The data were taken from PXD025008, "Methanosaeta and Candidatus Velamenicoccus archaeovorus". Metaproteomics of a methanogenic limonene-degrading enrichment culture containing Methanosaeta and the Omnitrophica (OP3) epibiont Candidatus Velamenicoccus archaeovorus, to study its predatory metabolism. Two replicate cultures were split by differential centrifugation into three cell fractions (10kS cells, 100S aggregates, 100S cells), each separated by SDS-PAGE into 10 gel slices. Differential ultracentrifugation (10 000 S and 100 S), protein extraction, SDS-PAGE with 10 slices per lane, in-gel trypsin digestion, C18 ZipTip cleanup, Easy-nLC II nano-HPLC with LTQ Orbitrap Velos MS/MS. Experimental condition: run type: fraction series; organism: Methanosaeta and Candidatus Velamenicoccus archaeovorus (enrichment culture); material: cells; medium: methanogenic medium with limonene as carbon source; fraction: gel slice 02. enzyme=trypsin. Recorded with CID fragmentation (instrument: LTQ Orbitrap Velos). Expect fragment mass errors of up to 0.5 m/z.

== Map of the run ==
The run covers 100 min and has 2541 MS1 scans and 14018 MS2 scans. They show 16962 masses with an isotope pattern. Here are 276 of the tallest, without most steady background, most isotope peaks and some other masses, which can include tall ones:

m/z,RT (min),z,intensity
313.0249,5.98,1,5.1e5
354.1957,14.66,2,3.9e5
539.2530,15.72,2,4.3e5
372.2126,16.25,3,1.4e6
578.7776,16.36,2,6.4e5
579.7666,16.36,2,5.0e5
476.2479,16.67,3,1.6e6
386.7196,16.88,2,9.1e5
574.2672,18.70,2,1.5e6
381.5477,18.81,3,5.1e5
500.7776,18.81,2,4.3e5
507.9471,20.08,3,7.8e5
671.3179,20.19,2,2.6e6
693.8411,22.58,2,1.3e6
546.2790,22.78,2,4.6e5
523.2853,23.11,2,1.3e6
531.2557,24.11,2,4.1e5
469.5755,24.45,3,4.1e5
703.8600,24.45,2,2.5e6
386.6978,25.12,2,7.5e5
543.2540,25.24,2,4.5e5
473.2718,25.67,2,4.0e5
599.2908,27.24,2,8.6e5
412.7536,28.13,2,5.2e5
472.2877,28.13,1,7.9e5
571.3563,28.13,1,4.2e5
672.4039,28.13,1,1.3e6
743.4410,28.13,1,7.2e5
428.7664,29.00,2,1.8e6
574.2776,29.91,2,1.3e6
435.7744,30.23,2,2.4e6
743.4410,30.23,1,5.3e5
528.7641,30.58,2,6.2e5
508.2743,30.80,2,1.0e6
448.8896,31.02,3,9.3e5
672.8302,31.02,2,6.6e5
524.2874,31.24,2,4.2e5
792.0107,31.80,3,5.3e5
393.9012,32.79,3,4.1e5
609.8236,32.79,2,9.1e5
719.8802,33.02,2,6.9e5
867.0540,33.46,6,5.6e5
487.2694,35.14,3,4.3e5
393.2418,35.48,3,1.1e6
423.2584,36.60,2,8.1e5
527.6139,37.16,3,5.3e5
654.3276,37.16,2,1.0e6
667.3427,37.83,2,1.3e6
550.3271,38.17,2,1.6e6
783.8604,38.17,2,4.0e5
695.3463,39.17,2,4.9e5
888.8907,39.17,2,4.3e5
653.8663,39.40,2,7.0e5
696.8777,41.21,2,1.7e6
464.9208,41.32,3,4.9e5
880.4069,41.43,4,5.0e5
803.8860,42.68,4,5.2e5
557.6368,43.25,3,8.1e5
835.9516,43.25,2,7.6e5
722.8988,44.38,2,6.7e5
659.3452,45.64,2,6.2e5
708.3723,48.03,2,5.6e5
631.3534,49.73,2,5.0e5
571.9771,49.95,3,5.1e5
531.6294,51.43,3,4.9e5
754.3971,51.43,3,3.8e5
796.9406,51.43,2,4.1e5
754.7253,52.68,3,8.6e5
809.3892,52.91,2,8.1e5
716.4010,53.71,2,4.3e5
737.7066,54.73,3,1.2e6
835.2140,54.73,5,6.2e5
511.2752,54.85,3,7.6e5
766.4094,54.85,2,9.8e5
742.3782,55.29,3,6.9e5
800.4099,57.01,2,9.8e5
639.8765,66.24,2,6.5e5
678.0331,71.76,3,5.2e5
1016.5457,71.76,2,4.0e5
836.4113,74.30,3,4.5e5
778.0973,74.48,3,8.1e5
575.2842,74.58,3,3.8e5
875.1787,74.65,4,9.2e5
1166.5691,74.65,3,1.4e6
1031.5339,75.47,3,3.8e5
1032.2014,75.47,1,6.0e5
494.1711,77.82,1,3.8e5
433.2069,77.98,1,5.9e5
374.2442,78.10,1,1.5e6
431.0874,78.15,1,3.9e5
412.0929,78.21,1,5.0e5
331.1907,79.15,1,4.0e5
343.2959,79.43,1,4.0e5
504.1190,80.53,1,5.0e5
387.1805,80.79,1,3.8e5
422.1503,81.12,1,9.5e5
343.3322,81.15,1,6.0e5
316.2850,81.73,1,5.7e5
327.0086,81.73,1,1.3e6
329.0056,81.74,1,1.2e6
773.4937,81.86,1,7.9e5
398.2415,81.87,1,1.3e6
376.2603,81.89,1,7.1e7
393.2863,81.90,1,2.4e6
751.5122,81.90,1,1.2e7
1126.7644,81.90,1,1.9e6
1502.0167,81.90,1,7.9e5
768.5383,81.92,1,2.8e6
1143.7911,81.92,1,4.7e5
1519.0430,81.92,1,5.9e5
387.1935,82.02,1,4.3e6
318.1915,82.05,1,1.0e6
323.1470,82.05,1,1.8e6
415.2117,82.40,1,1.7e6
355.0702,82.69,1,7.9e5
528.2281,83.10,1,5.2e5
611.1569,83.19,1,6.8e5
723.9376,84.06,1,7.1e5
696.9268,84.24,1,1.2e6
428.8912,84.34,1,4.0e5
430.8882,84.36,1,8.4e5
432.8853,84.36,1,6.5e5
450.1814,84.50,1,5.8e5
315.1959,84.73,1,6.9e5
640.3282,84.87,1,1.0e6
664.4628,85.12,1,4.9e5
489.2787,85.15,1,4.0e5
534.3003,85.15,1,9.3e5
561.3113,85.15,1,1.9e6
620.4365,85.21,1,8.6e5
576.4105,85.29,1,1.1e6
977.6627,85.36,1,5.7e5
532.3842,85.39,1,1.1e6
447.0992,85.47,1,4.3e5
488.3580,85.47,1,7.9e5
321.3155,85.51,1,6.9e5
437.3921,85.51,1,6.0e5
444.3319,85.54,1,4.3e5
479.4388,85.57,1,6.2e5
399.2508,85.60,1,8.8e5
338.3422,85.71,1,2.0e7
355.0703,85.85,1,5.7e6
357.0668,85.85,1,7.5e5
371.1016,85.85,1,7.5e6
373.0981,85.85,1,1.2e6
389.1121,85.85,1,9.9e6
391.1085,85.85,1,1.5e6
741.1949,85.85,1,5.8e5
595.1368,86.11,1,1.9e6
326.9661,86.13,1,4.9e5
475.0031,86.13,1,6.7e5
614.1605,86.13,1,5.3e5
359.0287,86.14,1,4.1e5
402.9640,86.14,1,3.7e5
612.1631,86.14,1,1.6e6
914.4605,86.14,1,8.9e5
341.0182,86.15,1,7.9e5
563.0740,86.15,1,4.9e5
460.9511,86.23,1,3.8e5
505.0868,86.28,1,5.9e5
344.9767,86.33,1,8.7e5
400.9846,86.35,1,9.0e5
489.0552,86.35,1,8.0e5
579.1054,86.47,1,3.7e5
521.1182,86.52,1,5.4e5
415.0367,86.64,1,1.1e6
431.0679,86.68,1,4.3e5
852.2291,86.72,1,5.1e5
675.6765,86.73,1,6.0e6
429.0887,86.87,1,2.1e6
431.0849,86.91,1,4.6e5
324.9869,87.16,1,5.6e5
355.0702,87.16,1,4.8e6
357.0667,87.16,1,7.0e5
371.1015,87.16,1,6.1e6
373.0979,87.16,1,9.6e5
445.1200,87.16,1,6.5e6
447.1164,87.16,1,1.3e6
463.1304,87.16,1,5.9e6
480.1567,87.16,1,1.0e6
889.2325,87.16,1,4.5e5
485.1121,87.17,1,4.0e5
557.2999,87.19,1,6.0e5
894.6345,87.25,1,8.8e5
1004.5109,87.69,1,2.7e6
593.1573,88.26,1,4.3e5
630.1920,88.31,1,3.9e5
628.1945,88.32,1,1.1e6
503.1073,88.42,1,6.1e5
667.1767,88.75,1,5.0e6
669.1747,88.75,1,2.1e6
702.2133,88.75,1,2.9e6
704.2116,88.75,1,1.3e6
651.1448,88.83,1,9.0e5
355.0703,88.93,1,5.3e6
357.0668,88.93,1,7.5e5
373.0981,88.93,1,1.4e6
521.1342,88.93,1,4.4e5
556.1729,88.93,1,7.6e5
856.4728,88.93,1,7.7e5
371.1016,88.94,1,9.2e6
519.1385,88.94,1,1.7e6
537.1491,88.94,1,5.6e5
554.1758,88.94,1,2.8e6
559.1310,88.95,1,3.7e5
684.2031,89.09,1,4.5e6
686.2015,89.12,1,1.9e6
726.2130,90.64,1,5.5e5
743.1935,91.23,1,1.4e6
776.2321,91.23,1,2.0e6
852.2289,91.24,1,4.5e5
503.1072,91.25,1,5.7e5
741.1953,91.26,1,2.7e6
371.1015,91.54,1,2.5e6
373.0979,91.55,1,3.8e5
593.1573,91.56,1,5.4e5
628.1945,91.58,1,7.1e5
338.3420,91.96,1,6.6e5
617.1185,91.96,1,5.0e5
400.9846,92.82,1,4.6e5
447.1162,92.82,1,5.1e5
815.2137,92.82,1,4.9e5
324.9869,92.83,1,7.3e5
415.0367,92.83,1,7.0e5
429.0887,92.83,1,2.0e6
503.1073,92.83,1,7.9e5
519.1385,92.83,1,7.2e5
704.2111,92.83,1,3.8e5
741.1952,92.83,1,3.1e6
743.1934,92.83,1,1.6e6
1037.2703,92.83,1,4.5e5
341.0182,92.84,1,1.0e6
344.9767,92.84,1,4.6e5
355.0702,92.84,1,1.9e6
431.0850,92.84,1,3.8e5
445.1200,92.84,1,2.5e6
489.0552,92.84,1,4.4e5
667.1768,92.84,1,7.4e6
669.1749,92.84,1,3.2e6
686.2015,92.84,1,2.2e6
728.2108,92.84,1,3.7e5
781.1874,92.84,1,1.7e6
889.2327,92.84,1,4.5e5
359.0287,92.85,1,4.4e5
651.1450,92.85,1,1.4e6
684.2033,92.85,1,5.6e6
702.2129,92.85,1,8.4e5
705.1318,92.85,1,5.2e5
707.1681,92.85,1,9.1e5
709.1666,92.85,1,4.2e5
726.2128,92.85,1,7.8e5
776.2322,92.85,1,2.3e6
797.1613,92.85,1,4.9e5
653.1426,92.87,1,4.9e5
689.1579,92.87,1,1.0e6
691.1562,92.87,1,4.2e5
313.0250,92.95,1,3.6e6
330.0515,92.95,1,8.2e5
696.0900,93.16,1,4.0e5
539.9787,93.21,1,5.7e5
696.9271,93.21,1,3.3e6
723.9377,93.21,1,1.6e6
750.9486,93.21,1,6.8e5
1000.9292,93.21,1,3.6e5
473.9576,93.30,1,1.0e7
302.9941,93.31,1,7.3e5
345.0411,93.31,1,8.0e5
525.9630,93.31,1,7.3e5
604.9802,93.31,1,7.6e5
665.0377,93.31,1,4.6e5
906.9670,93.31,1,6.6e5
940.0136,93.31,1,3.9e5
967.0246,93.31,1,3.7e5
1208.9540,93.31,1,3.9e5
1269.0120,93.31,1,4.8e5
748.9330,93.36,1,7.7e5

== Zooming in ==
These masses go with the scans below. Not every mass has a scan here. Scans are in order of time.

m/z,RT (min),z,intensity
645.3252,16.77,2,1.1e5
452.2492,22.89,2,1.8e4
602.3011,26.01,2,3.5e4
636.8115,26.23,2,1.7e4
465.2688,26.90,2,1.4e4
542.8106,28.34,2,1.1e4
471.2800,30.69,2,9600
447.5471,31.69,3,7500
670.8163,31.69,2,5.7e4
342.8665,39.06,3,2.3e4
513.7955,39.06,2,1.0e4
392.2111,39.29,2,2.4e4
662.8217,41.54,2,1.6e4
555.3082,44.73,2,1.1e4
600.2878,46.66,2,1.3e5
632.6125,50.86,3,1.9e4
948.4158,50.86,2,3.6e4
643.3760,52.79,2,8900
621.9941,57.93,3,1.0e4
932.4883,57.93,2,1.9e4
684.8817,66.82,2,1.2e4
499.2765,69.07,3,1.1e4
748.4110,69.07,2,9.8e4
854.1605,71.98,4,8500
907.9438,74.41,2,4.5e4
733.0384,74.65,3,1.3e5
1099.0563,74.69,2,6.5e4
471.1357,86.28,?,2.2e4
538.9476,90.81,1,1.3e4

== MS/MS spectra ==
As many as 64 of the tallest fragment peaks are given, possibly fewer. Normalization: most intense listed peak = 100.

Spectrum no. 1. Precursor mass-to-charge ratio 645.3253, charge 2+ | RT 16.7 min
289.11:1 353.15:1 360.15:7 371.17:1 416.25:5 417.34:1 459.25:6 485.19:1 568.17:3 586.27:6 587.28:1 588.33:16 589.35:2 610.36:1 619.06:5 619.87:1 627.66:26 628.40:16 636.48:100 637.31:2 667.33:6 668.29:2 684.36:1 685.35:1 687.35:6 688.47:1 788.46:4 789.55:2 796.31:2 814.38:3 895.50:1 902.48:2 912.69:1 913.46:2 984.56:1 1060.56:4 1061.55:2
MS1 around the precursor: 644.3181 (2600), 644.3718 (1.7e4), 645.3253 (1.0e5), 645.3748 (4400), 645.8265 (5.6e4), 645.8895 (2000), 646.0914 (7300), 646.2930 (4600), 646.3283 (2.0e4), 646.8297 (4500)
Leading candidate: QTGTNTVEVANR (confidence 0.99)
What each peak is:
m/z 289.11: y2
m/z 371.17: b4-NH3
m/z 459.25: y4
m/z 586.27: b6-NH3
m/z 587.28: b6-NH3 isotope
m/z 588.33: y5
m/z 589.35: y5 isotope
m/z 636.48: precursor-H2O 2+
m/z 684.36: b7-H2O
m/z 687.35: y6
m/z 688.47: y6 isotope
m/z 788.46: y7
m/z 789.55: y7 isotope
m/z 814.38: b8-NH3
m/z 913.46: b9-NH3
m/z 1060.56: y10
m/z 1061.55: y10 isotope

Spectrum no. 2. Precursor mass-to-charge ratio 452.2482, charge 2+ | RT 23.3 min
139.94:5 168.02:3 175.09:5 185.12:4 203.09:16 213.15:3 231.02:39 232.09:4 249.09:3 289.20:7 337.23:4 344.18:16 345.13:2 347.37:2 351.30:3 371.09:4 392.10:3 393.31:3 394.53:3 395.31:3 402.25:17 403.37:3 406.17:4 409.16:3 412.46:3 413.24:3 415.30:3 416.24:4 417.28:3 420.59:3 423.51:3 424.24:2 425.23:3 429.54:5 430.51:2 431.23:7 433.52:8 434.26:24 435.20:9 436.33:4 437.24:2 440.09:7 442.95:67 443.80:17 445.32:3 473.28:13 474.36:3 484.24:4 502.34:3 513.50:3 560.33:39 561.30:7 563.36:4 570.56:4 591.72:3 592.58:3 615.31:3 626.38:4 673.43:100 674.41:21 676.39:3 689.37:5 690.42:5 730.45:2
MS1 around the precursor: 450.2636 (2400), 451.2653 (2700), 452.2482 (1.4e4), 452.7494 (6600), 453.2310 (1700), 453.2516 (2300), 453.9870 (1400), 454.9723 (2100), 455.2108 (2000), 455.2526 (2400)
Leading candidate: TELSAINR (confidence 0.99)
What each peak is:
m/z 175.09: y1
m/z 203.09: a2
m/z 213.15: b2-H2O
m/z 231.02: b2
m/z 289.20: y2
m/z 344.18: b3
m/z 402.25: y3
m/z 403.37: y3 isotope
m/z 431.23: b4
m/z 442.95: precursor-H2O 2+
m/z 473.28: y4
m/z 474.36: y4 isotope
m/z 484.24: b5-H2O
m/z 502.34: b5
m/z 560.33: y5
m/z 561.30: y5 isotope
m/z 615.31: b6
m/z 673.43: y6
m/z 674.41: y6 isotope

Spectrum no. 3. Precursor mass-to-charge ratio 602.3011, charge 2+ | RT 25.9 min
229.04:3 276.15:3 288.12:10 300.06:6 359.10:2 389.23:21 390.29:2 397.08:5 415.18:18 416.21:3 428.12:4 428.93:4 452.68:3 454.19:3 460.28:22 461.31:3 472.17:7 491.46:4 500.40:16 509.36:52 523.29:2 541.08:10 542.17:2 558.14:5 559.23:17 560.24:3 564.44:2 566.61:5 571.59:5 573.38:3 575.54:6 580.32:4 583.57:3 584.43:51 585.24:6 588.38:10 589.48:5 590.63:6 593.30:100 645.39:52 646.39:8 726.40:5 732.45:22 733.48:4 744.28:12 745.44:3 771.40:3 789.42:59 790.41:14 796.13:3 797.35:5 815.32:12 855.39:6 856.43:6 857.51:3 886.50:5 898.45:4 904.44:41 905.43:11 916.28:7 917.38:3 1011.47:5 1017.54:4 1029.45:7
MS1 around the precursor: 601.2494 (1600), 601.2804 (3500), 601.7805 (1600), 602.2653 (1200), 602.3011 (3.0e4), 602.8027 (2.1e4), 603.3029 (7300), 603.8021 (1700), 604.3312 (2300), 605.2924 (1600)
Leading candidate: ADLDGSGQATLR (confidence 0.99)
What each peak is:
m/z 288.12: y2
m/z 300.06: b3
m/z 389.23: y3
m/z 390.29: y3 isotope
m/z 397.08: b4-H2O
m/z 415.18: b4
m/z 416.21: b4 isotope
m/z 452.68: y9 2+
m/z 454.19: b5-H2O
m/z 460.28: y4
m/z 461.31: y4 isotope
m/z 472.17: b5
m/z 500.40: y10-H2O 2+
m/z 509.36: y10 2+
m/z 541.08: b6-H2O
m/z 542.17: b6-H2O isotope
m/z 559.23: b6
m/z 560.24: b6 isotope
m/z 588.38: y5
m/z 589.48: y5 isotope
m/z 593.30: precursor-H2O 2+
m/z 645.39: y6
m/z 646.39: y6 isotope
m/z 732.45: y7
m/z 733.48: y7 isotope
m/z 744.28: b8
m/z 745.44: b8 isotope
m/z 771.40: y8-H2O
m/z 789.42: y8
m/z 790.41: y8 isotope
m/z 797.35: b9-H2O
m/z 815.32: b9
m/z 886.50: y9-H2O
m/z 898.45: b10-H2O
m/z 904.44: y9
m/z 905.43: y9 isotope
m/z 1011.47: b11-H2O
m/z 1017.54: y10
m/z 1029.45: b11

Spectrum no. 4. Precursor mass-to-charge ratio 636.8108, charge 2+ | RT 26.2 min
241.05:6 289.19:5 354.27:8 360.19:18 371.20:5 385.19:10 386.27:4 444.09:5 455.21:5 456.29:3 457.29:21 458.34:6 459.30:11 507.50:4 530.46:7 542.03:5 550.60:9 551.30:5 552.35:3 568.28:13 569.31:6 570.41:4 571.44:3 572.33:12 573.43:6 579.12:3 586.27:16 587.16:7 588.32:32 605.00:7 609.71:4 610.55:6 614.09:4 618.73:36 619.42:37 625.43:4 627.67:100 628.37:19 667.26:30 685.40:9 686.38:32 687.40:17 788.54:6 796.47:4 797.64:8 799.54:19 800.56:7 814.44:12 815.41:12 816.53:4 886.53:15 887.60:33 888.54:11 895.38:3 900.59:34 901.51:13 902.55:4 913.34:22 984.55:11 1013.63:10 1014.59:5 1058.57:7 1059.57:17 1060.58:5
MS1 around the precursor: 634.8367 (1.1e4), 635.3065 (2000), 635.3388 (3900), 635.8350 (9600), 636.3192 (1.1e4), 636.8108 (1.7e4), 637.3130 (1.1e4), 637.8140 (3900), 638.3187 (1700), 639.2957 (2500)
Relative to scan 1, this peptide measures about 17.03 Da lighter. Recurring here: that scan's y2, y4, y5, y6 and y7.
Leading candidate: [-17.0265]-QTGTNTVEVANR (confidence 0.99)
What each peak is:
m/z 289.19: y2
m/z 354.27: b4-NH3
m/z 360.19: y3
m/z 371.20: b4
m/z 457.29: a5
m/z 459.30: y4
m/z 568.28: b6-H2O
m/z 572.33: y11-H2O 2+
m/z 586.27: b6
m/z 587.16: b6 isotope
m/z 588.32: y5
m/z 627.67: precursor-H2O 2+
m/z 667.26: b7-H2O
m/z 685.40: b7
m/z 687.40: y6
m/z 788.54: y7
m/z 796.47: b8-H2O
m/z 814.44: b8
m/z 895.38: b9-H2O
m/z 913.34: b9
m/z 984.55: b10

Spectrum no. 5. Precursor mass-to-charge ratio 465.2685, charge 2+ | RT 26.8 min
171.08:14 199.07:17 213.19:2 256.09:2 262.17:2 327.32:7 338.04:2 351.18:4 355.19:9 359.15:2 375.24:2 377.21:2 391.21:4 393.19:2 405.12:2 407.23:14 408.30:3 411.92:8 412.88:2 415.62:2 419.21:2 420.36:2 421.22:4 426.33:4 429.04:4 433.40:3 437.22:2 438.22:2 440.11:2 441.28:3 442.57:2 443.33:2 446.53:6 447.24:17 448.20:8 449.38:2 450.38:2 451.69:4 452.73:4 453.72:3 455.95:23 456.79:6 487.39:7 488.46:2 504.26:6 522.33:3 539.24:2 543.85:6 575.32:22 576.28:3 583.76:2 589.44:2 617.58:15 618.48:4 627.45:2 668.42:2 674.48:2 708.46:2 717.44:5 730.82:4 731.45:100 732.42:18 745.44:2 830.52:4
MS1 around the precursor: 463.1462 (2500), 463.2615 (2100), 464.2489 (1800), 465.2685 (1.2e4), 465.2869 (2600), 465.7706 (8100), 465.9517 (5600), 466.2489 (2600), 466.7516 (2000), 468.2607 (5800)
Leading candidate: VVGVAIEDK (confidence 0.99)
What each peak is:
m/z 171.08: a2
m/z 199.07: b2
m/z 256.09: b3
m/z 262.17: y2
m/z 355.19: b4
m/z 391.21: y3
m/z 426.33: b5
m/z 504.26: y4
m/z 575.32: y5
m/z 576.28: y5 isotope
m/z 668.42: b7
m/z 674.48: y6
m/z 731.45: y7
m/z 732.42: y7 isotope
m/z 830.52: y8

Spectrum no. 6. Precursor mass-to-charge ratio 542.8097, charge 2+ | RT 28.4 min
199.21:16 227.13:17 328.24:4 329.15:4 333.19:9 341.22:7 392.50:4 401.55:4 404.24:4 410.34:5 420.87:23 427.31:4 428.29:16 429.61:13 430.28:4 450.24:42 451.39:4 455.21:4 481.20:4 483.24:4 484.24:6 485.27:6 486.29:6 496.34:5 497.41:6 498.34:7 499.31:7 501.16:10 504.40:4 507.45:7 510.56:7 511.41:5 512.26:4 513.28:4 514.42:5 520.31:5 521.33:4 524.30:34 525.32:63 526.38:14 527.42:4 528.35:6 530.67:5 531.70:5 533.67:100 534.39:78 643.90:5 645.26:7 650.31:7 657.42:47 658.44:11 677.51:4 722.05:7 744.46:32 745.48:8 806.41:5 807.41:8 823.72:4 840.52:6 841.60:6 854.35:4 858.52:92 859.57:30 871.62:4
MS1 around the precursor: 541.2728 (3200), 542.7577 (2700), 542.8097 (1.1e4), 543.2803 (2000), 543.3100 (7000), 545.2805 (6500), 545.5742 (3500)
Leading candidate: ILNSPNIASR (confidence 0.99)
What each peak is:
m/z 199.21: a2
m/z 227.13: b2
m/z 333.19: y3
m/z 341.22: b3
m/z 410.34: b4-H2O
m/z 420.87: y8-H2O 2+
m/z 428.29: b4
m/z 429.61: y8 2+
m/z 525.32: b5
m/z 526.38: b5 isotope
m/z 533.67: precursor-H2O 2+
m/z 657.42: y6
m/z 658.44: y6 isotope
m/z 744.46: y7
m/z 745.48: y7 isotope
m/z 806.41: b8-NH3
m/z 840.52: y8-H2O
m/z 858.52: y8
m/z 859.57: y8 isotope

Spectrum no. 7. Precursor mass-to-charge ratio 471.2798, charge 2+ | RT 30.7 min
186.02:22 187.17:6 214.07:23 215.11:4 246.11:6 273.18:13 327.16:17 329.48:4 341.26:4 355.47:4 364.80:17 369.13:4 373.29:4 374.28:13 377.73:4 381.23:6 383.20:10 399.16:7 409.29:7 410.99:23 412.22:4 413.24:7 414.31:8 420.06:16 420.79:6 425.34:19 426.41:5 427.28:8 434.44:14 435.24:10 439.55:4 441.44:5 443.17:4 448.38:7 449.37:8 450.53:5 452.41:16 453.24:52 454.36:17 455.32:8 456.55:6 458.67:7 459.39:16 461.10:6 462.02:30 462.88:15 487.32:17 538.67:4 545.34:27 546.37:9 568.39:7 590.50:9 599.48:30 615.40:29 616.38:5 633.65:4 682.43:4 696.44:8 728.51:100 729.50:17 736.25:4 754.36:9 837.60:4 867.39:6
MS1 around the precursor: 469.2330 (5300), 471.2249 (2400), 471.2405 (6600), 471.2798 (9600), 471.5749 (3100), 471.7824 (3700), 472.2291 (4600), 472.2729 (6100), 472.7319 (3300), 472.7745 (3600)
Leading candidate: NVLQLQAR (confidence 0.99)
What each peak is:
m/z 186.02: a2
m/z 214.07: b2
m/z 246.11: y2
m/z 327.16: b3
m/z 364.80: y6 2+
m/z 374.28: y3
m/z 414.31: y7 2+
m/z 427.28: a4
m/z 455.32: b4
m/z 462.02: precursor-H2O 2+
m/z 487.32: y4
m/z 568.39: b5
m/z 615.40: y5
m/z 616.38: y5 isotope
m/z 696.44: b6
m/z 728.51: y6
m/z 729.50: y6 isotope

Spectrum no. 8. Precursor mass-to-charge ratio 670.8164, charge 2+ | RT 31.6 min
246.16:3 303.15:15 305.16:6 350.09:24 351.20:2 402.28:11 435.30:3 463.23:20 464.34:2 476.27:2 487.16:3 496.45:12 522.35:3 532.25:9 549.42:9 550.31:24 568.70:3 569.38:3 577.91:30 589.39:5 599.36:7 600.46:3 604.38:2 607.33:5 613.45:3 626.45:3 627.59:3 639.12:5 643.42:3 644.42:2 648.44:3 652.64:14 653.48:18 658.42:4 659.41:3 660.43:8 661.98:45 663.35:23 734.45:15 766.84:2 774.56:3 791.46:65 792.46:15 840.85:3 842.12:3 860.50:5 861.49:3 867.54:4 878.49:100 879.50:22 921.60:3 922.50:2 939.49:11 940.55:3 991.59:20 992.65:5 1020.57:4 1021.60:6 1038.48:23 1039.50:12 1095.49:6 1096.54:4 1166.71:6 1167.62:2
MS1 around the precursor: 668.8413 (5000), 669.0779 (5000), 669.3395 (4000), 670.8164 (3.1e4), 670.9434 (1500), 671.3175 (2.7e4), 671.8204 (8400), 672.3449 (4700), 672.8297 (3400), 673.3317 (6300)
Leading candidate: DAYLSGANM[+15.9949]VGAR (confidence 0.99)
What each peak is:
m/z 246.16: y2
m/z 303.15: y3
m/z 350.09: b3
m/z 351.20: b3 isotope
m/z 402.28: y4
m/z 435.30: a4
m/z 463.23: b4
m/z 464.34: b4 isotope
m/z 496.45: y10 2+
m/z 522.35: a5
m/z 532.25: b5-H2O or y5-NH3
m/z 549.42: y5
m/z 550.31: b5
m/z 577.91: y11 2+
m/z 589.39: b6-H2O
m/z 607.33: b6
m/z 613.45: y12 2+
m/z 660.43: b7-H2O
m/z 661.98: precursor-H2O 2+
m/z 663.35: y6
m/z 734.45: y7
m/z 791.46: y8
m/z 792.46: b8
m/z 860.50: y9-H2O
m/z 878.49: y9
m/z 879.50: y9 isotope
m/z 939.49: b9
m/z 940.55: b9 isotope
m/z 991.59: y10
m/z 992.65: y10 isotope
m/z 1020.57: b10-H2O
m/z 1038.48: b10
m/z 1039.50: b10 isotope
m/z 1095.49: b11
m/z 1096.54: b11 isotope
m/z 1166.71: b12
m/z 1167.62: b12 isotope

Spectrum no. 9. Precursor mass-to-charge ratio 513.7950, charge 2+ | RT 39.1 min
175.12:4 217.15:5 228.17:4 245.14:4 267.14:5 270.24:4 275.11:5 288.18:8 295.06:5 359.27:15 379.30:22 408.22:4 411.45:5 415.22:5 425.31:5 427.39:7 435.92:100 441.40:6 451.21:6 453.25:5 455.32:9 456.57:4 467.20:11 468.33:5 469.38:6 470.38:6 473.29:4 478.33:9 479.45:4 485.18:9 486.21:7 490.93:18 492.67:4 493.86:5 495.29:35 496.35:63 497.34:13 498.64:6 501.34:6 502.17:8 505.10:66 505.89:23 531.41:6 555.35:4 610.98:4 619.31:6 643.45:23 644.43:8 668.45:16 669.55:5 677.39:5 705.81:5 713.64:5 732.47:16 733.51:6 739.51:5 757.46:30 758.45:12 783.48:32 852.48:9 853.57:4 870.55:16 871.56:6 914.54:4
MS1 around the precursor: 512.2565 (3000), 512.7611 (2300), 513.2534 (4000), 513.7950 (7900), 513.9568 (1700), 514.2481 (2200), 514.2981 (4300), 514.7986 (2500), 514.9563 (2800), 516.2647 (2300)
Leading candidate: GVLNFHALR (confidence 0.99)
What each peak is:
m/z 175.12: y1
m/z 288.18: y2
m/z 359.27: y3
m/z 379.30: y6 2+
m/z 435.92: y7 2+
m/z 478.33: y4-H2O
m/z 496.35: y4
m/z 497.34: y4 isotope
m/z 505.10: precursor-H2O 2+
m/z 531.41: b5
m/z 643.45: y5
m/z 644.43: y5 isotope
m/z 668.45: b6
m/z 669.55: b6 isotope
m/z 757.46: y6
m/z 758.45: y6 isotope
m/z 852.48: b8
m/z 870.55: y7
m/z 871.56: y7 isotope

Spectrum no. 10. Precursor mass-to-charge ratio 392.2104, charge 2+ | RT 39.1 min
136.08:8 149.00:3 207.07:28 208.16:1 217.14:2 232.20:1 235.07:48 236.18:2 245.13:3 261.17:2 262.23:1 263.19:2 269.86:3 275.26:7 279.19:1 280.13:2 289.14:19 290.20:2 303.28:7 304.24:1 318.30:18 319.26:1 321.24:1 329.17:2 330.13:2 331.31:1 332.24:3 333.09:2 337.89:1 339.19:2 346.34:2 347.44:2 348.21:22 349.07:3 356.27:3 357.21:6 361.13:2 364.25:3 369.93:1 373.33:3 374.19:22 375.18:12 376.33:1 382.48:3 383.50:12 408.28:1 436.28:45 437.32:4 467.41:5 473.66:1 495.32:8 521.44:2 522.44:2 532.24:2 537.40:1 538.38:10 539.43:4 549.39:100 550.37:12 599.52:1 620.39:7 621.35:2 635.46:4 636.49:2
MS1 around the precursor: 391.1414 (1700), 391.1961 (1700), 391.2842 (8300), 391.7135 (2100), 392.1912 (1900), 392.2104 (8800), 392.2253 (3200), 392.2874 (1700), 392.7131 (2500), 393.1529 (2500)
Leading candidate: YALFGGR (confidence 0.99)
What each peak is:
m/z 207.07: a2
m/z 217.14: b2-H2O
m/z 235.07: b2
m/z 275.26: y5 2+
m/z 289.14: y3
m/z 348.21: b3
m/z 383.50: precursor-H2O 2+
m/z 436.28: y4
m/z 437.32: y4 isotope
m/z 495.32: b4
m/z 549.39: y5
m/z 550.37: y5 isotope
m/z 620.39: y6
m/z 621.35: y6 isotope

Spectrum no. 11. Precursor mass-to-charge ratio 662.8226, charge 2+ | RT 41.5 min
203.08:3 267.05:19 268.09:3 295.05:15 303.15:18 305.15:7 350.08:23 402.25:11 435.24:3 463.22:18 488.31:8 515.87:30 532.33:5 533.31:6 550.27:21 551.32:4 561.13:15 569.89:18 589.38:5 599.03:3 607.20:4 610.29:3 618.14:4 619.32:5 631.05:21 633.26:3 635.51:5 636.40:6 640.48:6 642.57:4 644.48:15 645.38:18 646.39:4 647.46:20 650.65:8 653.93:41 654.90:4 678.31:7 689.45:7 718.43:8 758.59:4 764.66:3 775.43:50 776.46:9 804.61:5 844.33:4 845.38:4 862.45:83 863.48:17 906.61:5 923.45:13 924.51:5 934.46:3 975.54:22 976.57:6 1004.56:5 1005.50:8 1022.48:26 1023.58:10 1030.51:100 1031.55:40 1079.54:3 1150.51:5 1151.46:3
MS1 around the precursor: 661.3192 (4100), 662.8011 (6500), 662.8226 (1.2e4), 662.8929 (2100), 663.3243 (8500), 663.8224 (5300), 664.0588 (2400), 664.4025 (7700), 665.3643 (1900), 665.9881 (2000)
Compared with scan 8, this peptide measures about 15.99 Da lighter. Recurring here: that scan's b3, b4, b5, b6, y3 and y4. Moved by the same mass: that scan's b9 to 923.45, b10 to 1022.48, b11 to 1079.54, b12 to 1150.51, y5 to 533.31.
Leading candidate: DAYLSGANMVGAR (confidence 0.90)
What each peak is:
m/z 303.15: y3
m/z 350.08: b3
m/z 402.25: y4
m/z 435.24: a4
m/z 463.22: b4
m/z 488.31: y10 2+
m/z 532.33: b5-H2O
m/z 533.31: y5
m/z 550.27: b5
m/z 551.32: b5 isotope
m/z 569.89: y11 2+
m/z 589.38: b6-H2O
m/z 607.20: b6
m/z 647.46: y6
m/z 653.93: precursor-H2O 2+
m/z 678.31: b7
m/z 718.43: y7
m/z 775.43: y8
m/z 776.46: y8 isotope
m/z 862.45: y9
m/z 863.48: y9 isotope
m/z 923.45: b9
m/z 924.51: b9 isotope
m/z 975.54: y10
m/z 976.57: y10 isotope
m/z 1004.56: b10-H2O
m/z 1005.50: b10-NH3
m/z 1022.48: b10
m/z 1023.58: b10 isotope
m/z 1079.54: b11
m/z 1150.51: b12
m/z 1151.46: b12 isotope

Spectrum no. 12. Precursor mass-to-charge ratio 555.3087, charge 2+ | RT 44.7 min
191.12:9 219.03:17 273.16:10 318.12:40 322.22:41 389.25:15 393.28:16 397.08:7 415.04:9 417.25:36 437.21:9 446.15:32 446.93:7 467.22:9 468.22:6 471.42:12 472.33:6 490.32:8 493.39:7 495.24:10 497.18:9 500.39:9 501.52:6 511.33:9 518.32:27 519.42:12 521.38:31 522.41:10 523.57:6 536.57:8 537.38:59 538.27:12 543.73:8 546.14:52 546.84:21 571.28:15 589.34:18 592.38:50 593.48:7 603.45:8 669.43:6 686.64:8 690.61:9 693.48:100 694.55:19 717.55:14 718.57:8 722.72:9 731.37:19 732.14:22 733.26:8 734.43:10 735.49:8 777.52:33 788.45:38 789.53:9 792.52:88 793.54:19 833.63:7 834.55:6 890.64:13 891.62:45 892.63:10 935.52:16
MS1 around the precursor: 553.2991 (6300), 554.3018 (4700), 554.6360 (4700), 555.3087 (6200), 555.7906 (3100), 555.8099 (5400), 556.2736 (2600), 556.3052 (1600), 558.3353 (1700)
Leading candidate: AFVVTAQAFR (confidence 0.99)
What each peak is:
m/z 191.12: a2
m/z 219.03: b2
m/z 318.12: b3
m/z 322.22: y2
m/z 389.25: a4
m/z 393.28: y3
m/z 417.25: b4
m/z 446.15: y8 2+
m/z 490.32: a5
m/z 500.39: b5-H2O
m/z 518.32: b5
m/z 519.42: b5 isotope
m/z 521.38: y4
m/z 522.41: y4 isotope
m/z 546.14: precursor-H2O 2+
m/z 571.28: b6-H2O
m/z 589.34: b6
m/z 592.38: y5
m/z 593.48: y5 isotope
m/z 693.48: y6
m/z 694.55: y6 isotope
m/z 717.55: b7
m/z 718.57: b7 isotope
m/z 788.45: b8
m/z 789.53: b8 isotope
m/z 792.52: y7
m/z 793.54: y7 isotope
m/z 891.62: y8
m/z 892.63: y8 isotope
m/z 935.52: b9

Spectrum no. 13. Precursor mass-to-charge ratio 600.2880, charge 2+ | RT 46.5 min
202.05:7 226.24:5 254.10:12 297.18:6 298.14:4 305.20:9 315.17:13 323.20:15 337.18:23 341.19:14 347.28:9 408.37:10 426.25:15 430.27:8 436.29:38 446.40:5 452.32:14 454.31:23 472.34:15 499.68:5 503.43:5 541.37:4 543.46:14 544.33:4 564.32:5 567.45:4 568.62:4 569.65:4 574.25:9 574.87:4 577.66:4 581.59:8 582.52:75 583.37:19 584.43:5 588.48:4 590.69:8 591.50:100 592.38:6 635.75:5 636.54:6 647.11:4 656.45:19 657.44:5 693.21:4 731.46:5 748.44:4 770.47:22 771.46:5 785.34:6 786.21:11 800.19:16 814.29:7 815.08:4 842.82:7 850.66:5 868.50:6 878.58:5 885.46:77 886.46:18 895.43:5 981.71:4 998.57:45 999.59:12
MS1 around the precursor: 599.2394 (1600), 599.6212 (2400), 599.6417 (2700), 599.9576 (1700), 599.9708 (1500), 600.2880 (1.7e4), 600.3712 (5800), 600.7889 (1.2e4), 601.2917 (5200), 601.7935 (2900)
Leading candidate: NSLDNGFFSAK (confidence 0.99)
What each peak is:
m/z 202.05: b2
m/z 297.18: b3-H2O
m/z 305.20: y3
m/z 315.17: b3
m/z 430.27: b4
m/z 452.32: y4
m/z 543.46: y10 2+
m/z 544.33: b5
m/z 591.50: precursor-H2O 2+
m/z 656.45: y6
m/z 657.44: y6 isotope
m/z 731.46: b7-NH3
m/z 748.44: b7
m/z 770.47: y7
m/z 771.46: y7 isotope
m/z 868.50: y8-NH3
m/z 885.46: y8
m/z 886.46: y8 isotope
m/z 895.43: b8
m/z 998.57: y9
m/z 999.59: y9 isotope

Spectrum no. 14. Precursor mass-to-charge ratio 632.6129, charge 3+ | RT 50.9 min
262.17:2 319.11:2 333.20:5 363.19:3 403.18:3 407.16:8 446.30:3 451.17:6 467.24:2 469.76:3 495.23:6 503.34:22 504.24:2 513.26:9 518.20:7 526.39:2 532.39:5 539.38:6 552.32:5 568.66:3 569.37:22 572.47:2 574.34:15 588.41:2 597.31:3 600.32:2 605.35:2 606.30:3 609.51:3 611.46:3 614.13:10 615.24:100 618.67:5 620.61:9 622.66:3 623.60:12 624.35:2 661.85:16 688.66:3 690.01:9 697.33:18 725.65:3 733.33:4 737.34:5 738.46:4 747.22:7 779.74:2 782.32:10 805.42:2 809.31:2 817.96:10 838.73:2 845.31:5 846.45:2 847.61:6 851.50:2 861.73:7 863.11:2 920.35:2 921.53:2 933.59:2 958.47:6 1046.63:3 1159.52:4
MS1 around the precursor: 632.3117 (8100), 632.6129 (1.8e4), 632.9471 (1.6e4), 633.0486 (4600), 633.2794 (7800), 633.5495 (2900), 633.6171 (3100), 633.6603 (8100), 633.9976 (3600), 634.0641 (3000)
Leading candidate: SDAEDPDDISNYAGLASR (confidence 0.99)
What each peak is:
m/z 262.17: y2
m/z 333.20: y3
m/z 403.18: b4
m/z 446.30: y4
m/z 469.76: y9 2+
m/z 503.34: y5
m/z 504.24: y5 isotope
m/z 518.20: b5
m/z 526.39: y10 2+
m/z 574.34: y6
m/z 597.31: b6-H2O
m/z 615.24: b6
m/z 661.85: b12 2+
m/z 690.01: y13 2+
m/z 697.33: b13 2+
m/z 737.34: y7
m/z 782.32: b15 2+
m/z 817.96: b16 2+
m/z 845.31: b8
m/z 846.45: b8 isotope
m/z 847.61: y16 2+
m/z 851.50: y8
m/z 958.47: b9
m/z 1159.52: b11

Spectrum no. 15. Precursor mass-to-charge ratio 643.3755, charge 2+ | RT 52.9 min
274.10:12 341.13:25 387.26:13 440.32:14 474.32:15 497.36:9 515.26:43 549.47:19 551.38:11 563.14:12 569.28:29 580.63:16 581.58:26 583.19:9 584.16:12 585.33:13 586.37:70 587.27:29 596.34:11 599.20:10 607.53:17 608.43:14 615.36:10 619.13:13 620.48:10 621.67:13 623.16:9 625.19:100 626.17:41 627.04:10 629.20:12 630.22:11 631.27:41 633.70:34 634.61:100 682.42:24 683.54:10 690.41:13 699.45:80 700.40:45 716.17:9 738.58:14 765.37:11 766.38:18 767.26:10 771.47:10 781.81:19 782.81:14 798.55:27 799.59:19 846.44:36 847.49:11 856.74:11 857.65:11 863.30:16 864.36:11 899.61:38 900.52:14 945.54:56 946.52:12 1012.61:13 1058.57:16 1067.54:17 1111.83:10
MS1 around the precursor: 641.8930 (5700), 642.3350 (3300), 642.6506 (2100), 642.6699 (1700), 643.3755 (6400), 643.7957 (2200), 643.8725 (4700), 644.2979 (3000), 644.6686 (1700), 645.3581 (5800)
Leading candidate: IGSETVLAQIVR (confidence 0.99)
What each peak is:
m/z 274.10: y2
m/z 387.26: y3 or b4
m/z 497.36: y4-H2O
m/z 515.26: y4
m/z 569.28: b6-H2O
m/z 586.37: y5
m/z 634.61: precursor-H2O 2+
m/z 682.42: b7-H2O or y6-NH3
m/z 699.45: y6
m/z 771.47: b8
m/z 798.55: y7
m/z 899.61: y8
m/z 900.52: y8 isotope
m/z 1012.61: b10

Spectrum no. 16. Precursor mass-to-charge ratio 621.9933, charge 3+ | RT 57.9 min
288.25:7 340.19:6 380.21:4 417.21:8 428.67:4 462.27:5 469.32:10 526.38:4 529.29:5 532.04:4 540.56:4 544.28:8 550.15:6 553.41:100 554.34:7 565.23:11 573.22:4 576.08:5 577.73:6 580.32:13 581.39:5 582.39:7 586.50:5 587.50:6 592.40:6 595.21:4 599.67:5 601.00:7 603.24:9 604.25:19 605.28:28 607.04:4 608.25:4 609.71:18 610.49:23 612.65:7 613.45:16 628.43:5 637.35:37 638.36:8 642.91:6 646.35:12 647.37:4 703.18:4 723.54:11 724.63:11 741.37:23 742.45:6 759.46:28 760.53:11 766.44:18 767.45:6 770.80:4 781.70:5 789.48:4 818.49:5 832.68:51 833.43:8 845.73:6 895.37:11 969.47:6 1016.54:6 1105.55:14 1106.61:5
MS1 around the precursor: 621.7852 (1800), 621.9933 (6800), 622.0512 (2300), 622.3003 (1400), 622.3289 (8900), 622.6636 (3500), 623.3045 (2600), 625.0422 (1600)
Leading candidate: TVTTGSVLPLEEGYELR (confidence 0.98)
What each peak is:
m/z 288.25: y2
m/z 380.21: b8 2+
m/z 417.21: y3
m/z 529.29: b6-H2O
m/z 553.41: y9 2+
m/z 580.32: y4
m/z 581.39: y4 isotope
m/z 605.28: b12-H2O 2+
m/z 609.71: y10 2+
m/z 628.43: b7-H2O
m/z 637.35: y5
m/z 638.36: y5 isotope
m/z 642.91: b13 2+
m/z 646.35: b7
m/z 647.37: b7 isotope
m/z 741.37: b8-H2O
m/z 742.45: b8-H2O isotope
m/z 759.46: b8
m/z 760.53: b8 isotope
m/z 766.44: y6
m/z 767.45: y6 isotope
m/z 832.68: y15 2+
m/z 895.37: y7
m/z 1105.55: y9
m/z 1106.61: y9 isotope

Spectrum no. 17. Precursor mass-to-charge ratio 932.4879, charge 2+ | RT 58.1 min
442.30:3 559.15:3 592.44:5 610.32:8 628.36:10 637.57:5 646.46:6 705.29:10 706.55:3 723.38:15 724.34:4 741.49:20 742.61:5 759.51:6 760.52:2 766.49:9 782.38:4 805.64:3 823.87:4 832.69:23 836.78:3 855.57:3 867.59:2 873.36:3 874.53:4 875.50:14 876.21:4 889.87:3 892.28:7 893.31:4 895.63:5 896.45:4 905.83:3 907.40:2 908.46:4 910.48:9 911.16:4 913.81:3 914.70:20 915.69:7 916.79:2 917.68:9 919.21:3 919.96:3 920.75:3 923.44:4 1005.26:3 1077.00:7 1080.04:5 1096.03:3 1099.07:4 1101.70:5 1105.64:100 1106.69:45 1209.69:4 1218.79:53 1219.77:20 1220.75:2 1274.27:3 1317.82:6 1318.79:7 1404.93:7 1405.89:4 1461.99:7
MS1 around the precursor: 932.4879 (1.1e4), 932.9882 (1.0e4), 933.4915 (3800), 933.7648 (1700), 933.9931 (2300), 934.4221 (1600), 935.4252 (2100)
Same neutral mass as scan 16, at another charge and at about the same time. The peaks in common include that scan's b7, b8, y5, y6, y7, y9 and y15 2+.
Leading candidate: TVTTGSVLPLEEGYELR (confidence 0.98)
What each peak is:
m/z 442.30: b5-H2O
m/z 628.36: b7-H2O
m/z 637.57: y5
m/z 646.46: b7
m/z 741.49: b8-H2O
m/z 742.61: b8-H2O isotope
m/z 759.51: b8
m/z 760.52: b8 isotope
m/z 766.49: y6
m/z 832.69: y15 2+
m/z 895.63: y7
m/z 1105.64: y9
m/z 1106.69: y9 isotope
m/z 1209.69: b12-H2O
m/z 1218.79: y10
m/z 1219.77: y10 isotope
m/z 1317.82: y11
m/z 1404.93: y12
m/z 1405.89: y12 isotope
m/z 1461.99: y13

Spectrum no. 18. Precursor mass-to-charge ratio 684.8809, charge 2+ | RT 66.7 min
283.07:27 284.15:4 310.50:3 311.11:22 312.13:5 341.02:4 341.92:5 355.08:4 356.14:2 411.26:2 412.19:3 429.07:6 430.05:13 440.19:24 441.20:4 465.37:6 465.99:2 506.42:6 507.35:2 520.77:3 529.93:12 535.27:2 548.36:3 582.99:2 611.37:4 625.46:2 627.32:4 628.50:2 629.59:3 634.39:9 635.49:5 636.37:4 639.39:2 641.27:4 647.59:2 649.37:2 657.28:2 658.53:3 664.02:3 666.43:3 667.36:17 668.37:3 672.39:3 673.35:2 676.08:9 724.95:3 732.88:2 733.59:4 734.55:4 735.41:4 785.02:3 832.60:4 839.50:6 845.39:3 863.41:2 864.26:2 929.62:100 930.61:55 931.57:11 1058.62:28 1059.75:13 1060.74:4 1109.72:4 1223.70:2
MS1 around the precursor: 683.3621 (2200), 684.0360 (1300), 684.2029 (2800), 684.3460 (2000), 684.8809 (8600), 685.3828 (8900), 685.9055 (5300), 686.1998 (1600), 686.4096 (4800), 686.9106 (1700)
Leading candidate: FYEPVVQFVLK (confidence 0.99)
What each peak is:
m/z 283.07: a2
m/z 311.11: b2
m/z 412.19: a3
m/z 440.19: b3
m/z 441.20: b3 isotope
m/z 465.37: y8 2+
m/z 506.42: y4
m/z 507.35: y4 isotope
m/z 529.93: y9 2+
m/z 611.37: y10 2+
m/z 634.39: y5
m/z 635.49: y5 isotope
m/z 636.37: b5
m/z 676.08: precursor-H2O 2+
m/z 733.59: y6
m/z 735.41: b6
m/z 832.60: y7
m/z 845.39: b7-H2O
m/z 863.41: b7
m/z 929.62: y8
m/z 930.61: y8 isotope
m/z 1058.62: y9
m/z 1059.75: y9 isotope
m/z 1109.72: b9

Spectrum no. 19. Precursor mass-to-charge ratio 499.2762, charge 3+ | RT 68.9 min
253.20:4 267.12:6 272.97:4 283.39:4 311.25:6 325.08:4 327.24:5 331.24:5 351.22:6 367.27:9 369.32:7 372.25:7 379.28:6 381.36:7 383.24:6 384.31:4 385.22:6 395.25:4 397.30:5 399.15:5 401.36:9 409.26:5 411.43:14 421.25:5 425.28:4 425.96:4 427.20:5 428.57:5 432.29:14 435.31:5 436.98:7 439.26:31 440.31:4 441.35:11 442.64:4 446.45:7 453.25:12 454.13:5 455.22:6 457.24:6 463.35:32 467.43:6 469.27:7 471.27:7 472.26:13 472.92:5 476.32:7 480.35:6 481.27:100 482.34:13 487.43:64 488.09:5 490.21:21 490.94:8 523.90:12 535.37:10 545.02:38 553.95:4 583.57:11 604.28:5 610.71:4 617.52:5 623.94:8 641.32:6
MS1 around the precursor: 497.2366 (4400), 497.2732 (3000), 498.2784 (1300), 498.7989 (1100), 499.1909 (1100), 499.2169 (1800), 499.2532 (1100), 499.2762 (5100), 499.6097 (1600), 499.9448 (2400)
Leading candidate: EFLYSPLTLTVGR (confidence 0.99)
What each peak is:
m/z 331.24: y3
m/z 432.29: y4
m/z 472.26: y9 2+
m/z 523.90: b9-H2O 2+
m/z 535.37: b4-H2O
m/z 545.02: y10-H2O 2+ or y5
m/z 583.57: b10 2+

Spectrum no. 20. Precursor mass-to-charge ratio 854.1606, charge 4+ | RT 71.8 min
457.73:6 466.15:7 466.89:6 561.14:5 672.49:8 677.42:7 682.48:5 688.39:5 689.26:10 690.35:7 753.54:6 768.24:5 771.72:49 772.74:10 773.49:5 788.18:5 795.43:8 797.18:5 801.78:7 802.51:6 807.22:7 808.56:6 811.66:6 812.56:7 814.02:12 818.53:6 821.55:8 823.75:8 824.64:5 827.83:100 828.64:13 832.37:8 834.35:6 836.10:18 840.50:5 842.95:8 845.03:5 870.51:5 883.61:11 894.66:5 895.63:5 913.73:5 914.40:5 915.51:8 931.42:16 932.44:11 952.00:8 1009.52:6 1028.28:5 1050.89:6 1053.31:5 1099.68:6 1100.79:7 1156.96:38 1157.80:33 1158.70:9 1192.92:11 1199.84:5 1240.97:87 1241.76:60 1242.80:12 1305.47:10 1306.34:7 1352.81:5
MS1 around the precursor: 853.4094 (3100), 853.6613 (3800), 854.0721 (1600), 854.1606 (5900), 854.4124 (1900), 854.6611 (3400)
Leading candidate: unassigned

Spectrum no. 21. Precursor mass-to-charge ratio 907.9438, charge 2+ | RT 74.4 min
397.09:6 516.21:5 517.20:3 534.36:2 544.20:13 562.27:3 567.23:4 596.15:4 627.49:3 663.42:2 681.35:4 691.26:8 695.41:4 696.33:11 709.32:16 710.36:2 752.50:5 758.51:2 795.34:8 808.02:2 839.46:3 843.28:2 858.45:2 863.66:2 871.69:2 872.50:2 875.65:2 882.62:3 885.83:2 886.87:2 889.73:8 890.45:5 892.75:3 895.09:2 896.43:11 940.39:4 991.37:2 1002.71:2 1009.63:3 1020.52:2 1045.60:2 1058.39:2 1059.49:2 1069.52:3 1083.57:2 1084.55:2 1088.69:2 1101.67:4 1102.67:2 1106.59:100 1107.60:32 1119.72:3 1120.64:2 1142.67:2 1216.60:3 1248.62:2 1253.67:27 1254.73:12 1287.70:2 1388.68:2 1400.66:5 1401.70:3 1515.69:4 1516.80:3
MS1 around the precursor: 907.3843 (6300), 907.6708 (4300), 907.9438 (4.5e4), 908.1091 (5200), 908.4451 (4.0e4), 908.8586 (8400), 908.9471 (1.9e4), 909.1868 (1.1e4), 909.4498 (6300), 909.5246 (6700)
Leading candidate: EGIDFFPLTVEYQEK (confidence 0.99)
What each peak is:
m/z 397.09: b4-H2O
m/z 544.20: b5-H2O
m/z 562.27: b5
m/z 567.23: y4
m/z 627.49: y10 2+
m/z 681.35: a6
m/z 691.26: b6-H2O
m/z 696.33: y5
m/z 709.32: b6
m/z 710.36: b6 isotope
m/z 795.34: y6
m/z 896.43: y7
m/z 1009.63: y8
m/z 1020.52: b9
m/z 1101.67: b10-H2O
m/z 1102.67: b10-H2O isotope
m/z 1106.59: y9
m/z 1107.60: y9 isotope
m/z 1248.62: b11
m/z 1253.67: y10
m/z 1254.73: y10 isotope
m/z 1400.66: y11
m/z 1401.70: y11 isotope
m/z 1515.69: y12
m/z 1516.80: y12 isotope

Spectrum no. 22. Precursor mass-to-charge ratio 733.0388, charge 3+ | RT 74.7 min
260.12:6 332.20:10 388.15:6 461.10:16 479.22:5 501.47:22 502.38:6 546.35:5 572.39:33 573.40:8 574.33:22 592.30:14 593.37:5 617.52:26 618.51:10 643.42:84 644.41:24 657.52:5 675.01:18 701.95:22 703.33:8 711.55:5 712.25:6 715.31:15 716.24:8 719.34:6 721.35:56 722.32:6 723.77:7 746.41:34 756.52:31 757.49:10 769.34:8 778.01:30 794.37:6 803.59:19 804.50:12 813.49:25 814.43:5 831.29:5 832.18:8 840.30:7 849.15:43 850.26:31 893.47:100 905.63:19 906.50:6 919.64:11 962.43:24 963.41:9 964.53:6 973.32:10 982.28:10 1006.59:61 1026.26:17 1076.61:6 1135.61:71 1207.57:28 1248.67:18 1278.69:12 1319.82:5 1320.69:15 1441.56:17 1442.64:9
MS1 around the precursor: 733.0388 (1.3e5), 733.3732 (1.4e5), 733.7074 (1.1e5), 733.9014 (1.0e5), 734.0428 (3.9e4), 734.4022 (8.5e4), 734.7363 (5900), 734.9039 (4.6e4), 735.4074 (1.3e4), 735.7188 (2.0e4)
Leading candidate: SFDEIEQINSDYIAALQLK (confidence 0.99)
What each peak is:
m/z 260.12: y2
m/z 332.20: b3-H2O
m/z 388.15: y3
m/z 461.10: b4-H2O
m/z 479.22: b4
m/z 501.47: y4
m/z 502.38: y4 isotope
m/z 572.39: y5
m/z 573.40: y5 isotope
m/z 574.33: b5-H2O
m/z 592.30: b5
m/z 593.37: b5 isotope
m/z 643.42: y6
m/z 644.41: y6 isotope
m/z 675.01: y12 2+
m/z 703.33: b6-H2O
m/z 712.25: b12-H2O 2+
m/z 721.35: b6 or b12 2+
m/z 756.52: y7
m/z 757.49: y7 isotope
m/z 769.34: b13-H2O 2+ or b13-NH3 2+
m/z 778.01: b13 2+
m/z 794.37: y14-H2O 2+
m/z 803.59: y14 2+
m/z 813.49: b14 2+
m/z 831.29: b7-H2O
m/z 849.15: b15 2+
m/z 905.63: b16 2+
m/z 919.64: y8
m/z 962.43: b8
m/z 963.41: b8 isotope
m/z 982.28: y17 2+
m/z 1026.26: b18 2+
m/z 1076.61: b9
m/z 1278.69: b11
m/z 1441.56: b12
m/z 1442.64: b12 isotope

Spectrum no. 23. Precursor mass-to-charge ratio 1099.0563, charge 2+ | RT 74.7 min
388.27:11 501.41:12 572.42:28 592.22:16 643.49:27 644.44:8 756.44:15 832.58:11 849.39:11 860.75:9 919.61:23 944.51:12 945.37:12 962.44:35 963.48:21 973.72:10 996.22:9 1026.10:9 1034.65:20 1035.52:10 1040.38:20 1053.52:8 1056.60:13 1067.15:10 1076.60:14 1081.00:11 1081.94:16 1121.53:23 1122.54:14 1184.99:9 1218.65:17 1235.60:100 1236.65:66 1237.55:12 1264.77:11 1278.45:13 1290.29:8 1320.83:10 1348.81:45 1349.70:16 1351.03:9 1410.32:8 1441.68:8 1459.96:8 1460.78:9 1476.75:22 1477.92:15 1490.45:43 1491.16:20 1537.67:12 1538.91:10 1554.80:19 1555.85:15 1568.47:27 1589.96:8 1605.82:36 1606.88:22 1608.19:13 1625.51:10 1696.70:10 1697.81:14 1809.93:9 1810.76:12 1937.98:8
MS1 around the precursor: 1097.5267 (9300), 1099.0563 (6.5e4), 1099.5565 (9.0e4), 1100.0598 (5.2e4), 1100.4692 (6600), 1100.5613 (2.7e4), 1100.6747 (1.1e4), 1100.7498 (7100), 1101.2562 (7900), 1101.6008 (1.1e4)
The same neutral mass as scan 22, in a different charge state and at about the same time. Recurring here: that scan's b11, b12, y3, y4, y5, y6, y7 and y8.
Leading candidate: SFDEIEQINSDYIAALQLK (confidence 0.99)
What each peak is:
m/z 388.27: y3
m/z 501.41: y4
m/z 572.42: y5
m/z 592.22: b5
m/z 643.49: y6
m/z 644.44: y6 isotope
m/z 756.44: y7
m/z 849.39: b7
m/z 919.61: y8
m/z 944.51: b8-H2O
m/z 945.37: b8-NH3
m/z 962.44: b8
m/z 963.48: b8 isotope
m/z 1034.65: y9
m/z 1035.52: y9 isotope
m/z 1076.60: b9
m/z 1121.53: y10
m/z 1122.54: y10 isotope
m/z 1218.65: y11-NH3
m/z 1235.60: y11
m/z 1236.65: y11 isotope
m/z 1278.45: b11
m/z 1348.81: y12
m/z 1349.70: y12 isotope
m/z 1441.68: b12
m/z 1459.96: y13-NH3
m/z 1476.75: y13
m/z 1477.92: y13 isotope
m/z 1537.67: b13-NH3
m/z 1554.80: b13
m/z 1555.85: b13 isotope
m/z 1605.82: y14
m/z 1606.88: y14 isotope
m/z 1696.70: b15
m/z 1809.93: b16
m/z 1810.76: b16 isotope
m/z 1937.98: b17

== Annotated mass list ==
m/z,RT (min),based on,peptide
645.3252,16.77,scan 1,QTGTNTVEVANR
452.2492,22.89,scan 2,TELSAINR
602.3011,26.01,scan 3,ADLDGSGQATLR
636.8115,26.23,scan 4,[-17.0265]-QTGTNTVEVANR
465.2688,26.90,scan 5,VVGVAIEDK
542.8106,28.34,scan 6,ILNSPNIASR
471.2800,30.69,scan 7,NVLQLQAR
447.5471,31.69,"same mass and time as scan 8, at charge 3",DAYLSGANM[+15.9949]VGAR
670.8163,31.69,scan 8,DAYLSGANM[+15.9949]VGAR
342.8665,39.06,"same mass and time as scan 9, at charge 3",GVLNFHALR
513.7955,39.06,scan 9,GVLNFHALR
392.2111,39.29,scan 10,YALFGGR
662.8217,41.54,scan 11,DAYLSGANMVGAR
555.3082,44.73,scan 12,AFVVTAQAFR
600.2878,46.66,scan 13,NSLDNGFFSAK
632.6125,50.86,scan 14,SDAEDPDDISNYAGLASR
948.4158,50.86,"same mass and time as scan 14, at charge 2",SDAEDPDDISNYAGLASR
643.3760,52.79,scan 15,IGSETVLAQIVR
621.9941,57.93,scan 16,TVTTGSVLPLEEGYELR
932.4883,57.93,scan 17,TVTTGSVLPLEEGYELR
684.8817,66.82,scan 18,FYEPVVQFVLK
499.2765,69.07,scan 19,EFLYSPLTLTVGR
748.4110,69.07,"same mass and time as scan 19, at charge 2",EFLYSPLTLTVGR
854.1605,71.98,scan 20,unlabelled
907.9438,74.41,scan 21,EGIDFFPLTVEYQEK
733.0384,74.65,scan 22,SFDEIEQINSDYIAALQLK
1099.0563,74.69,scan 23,SFDEIEQINSDYIAALQLK
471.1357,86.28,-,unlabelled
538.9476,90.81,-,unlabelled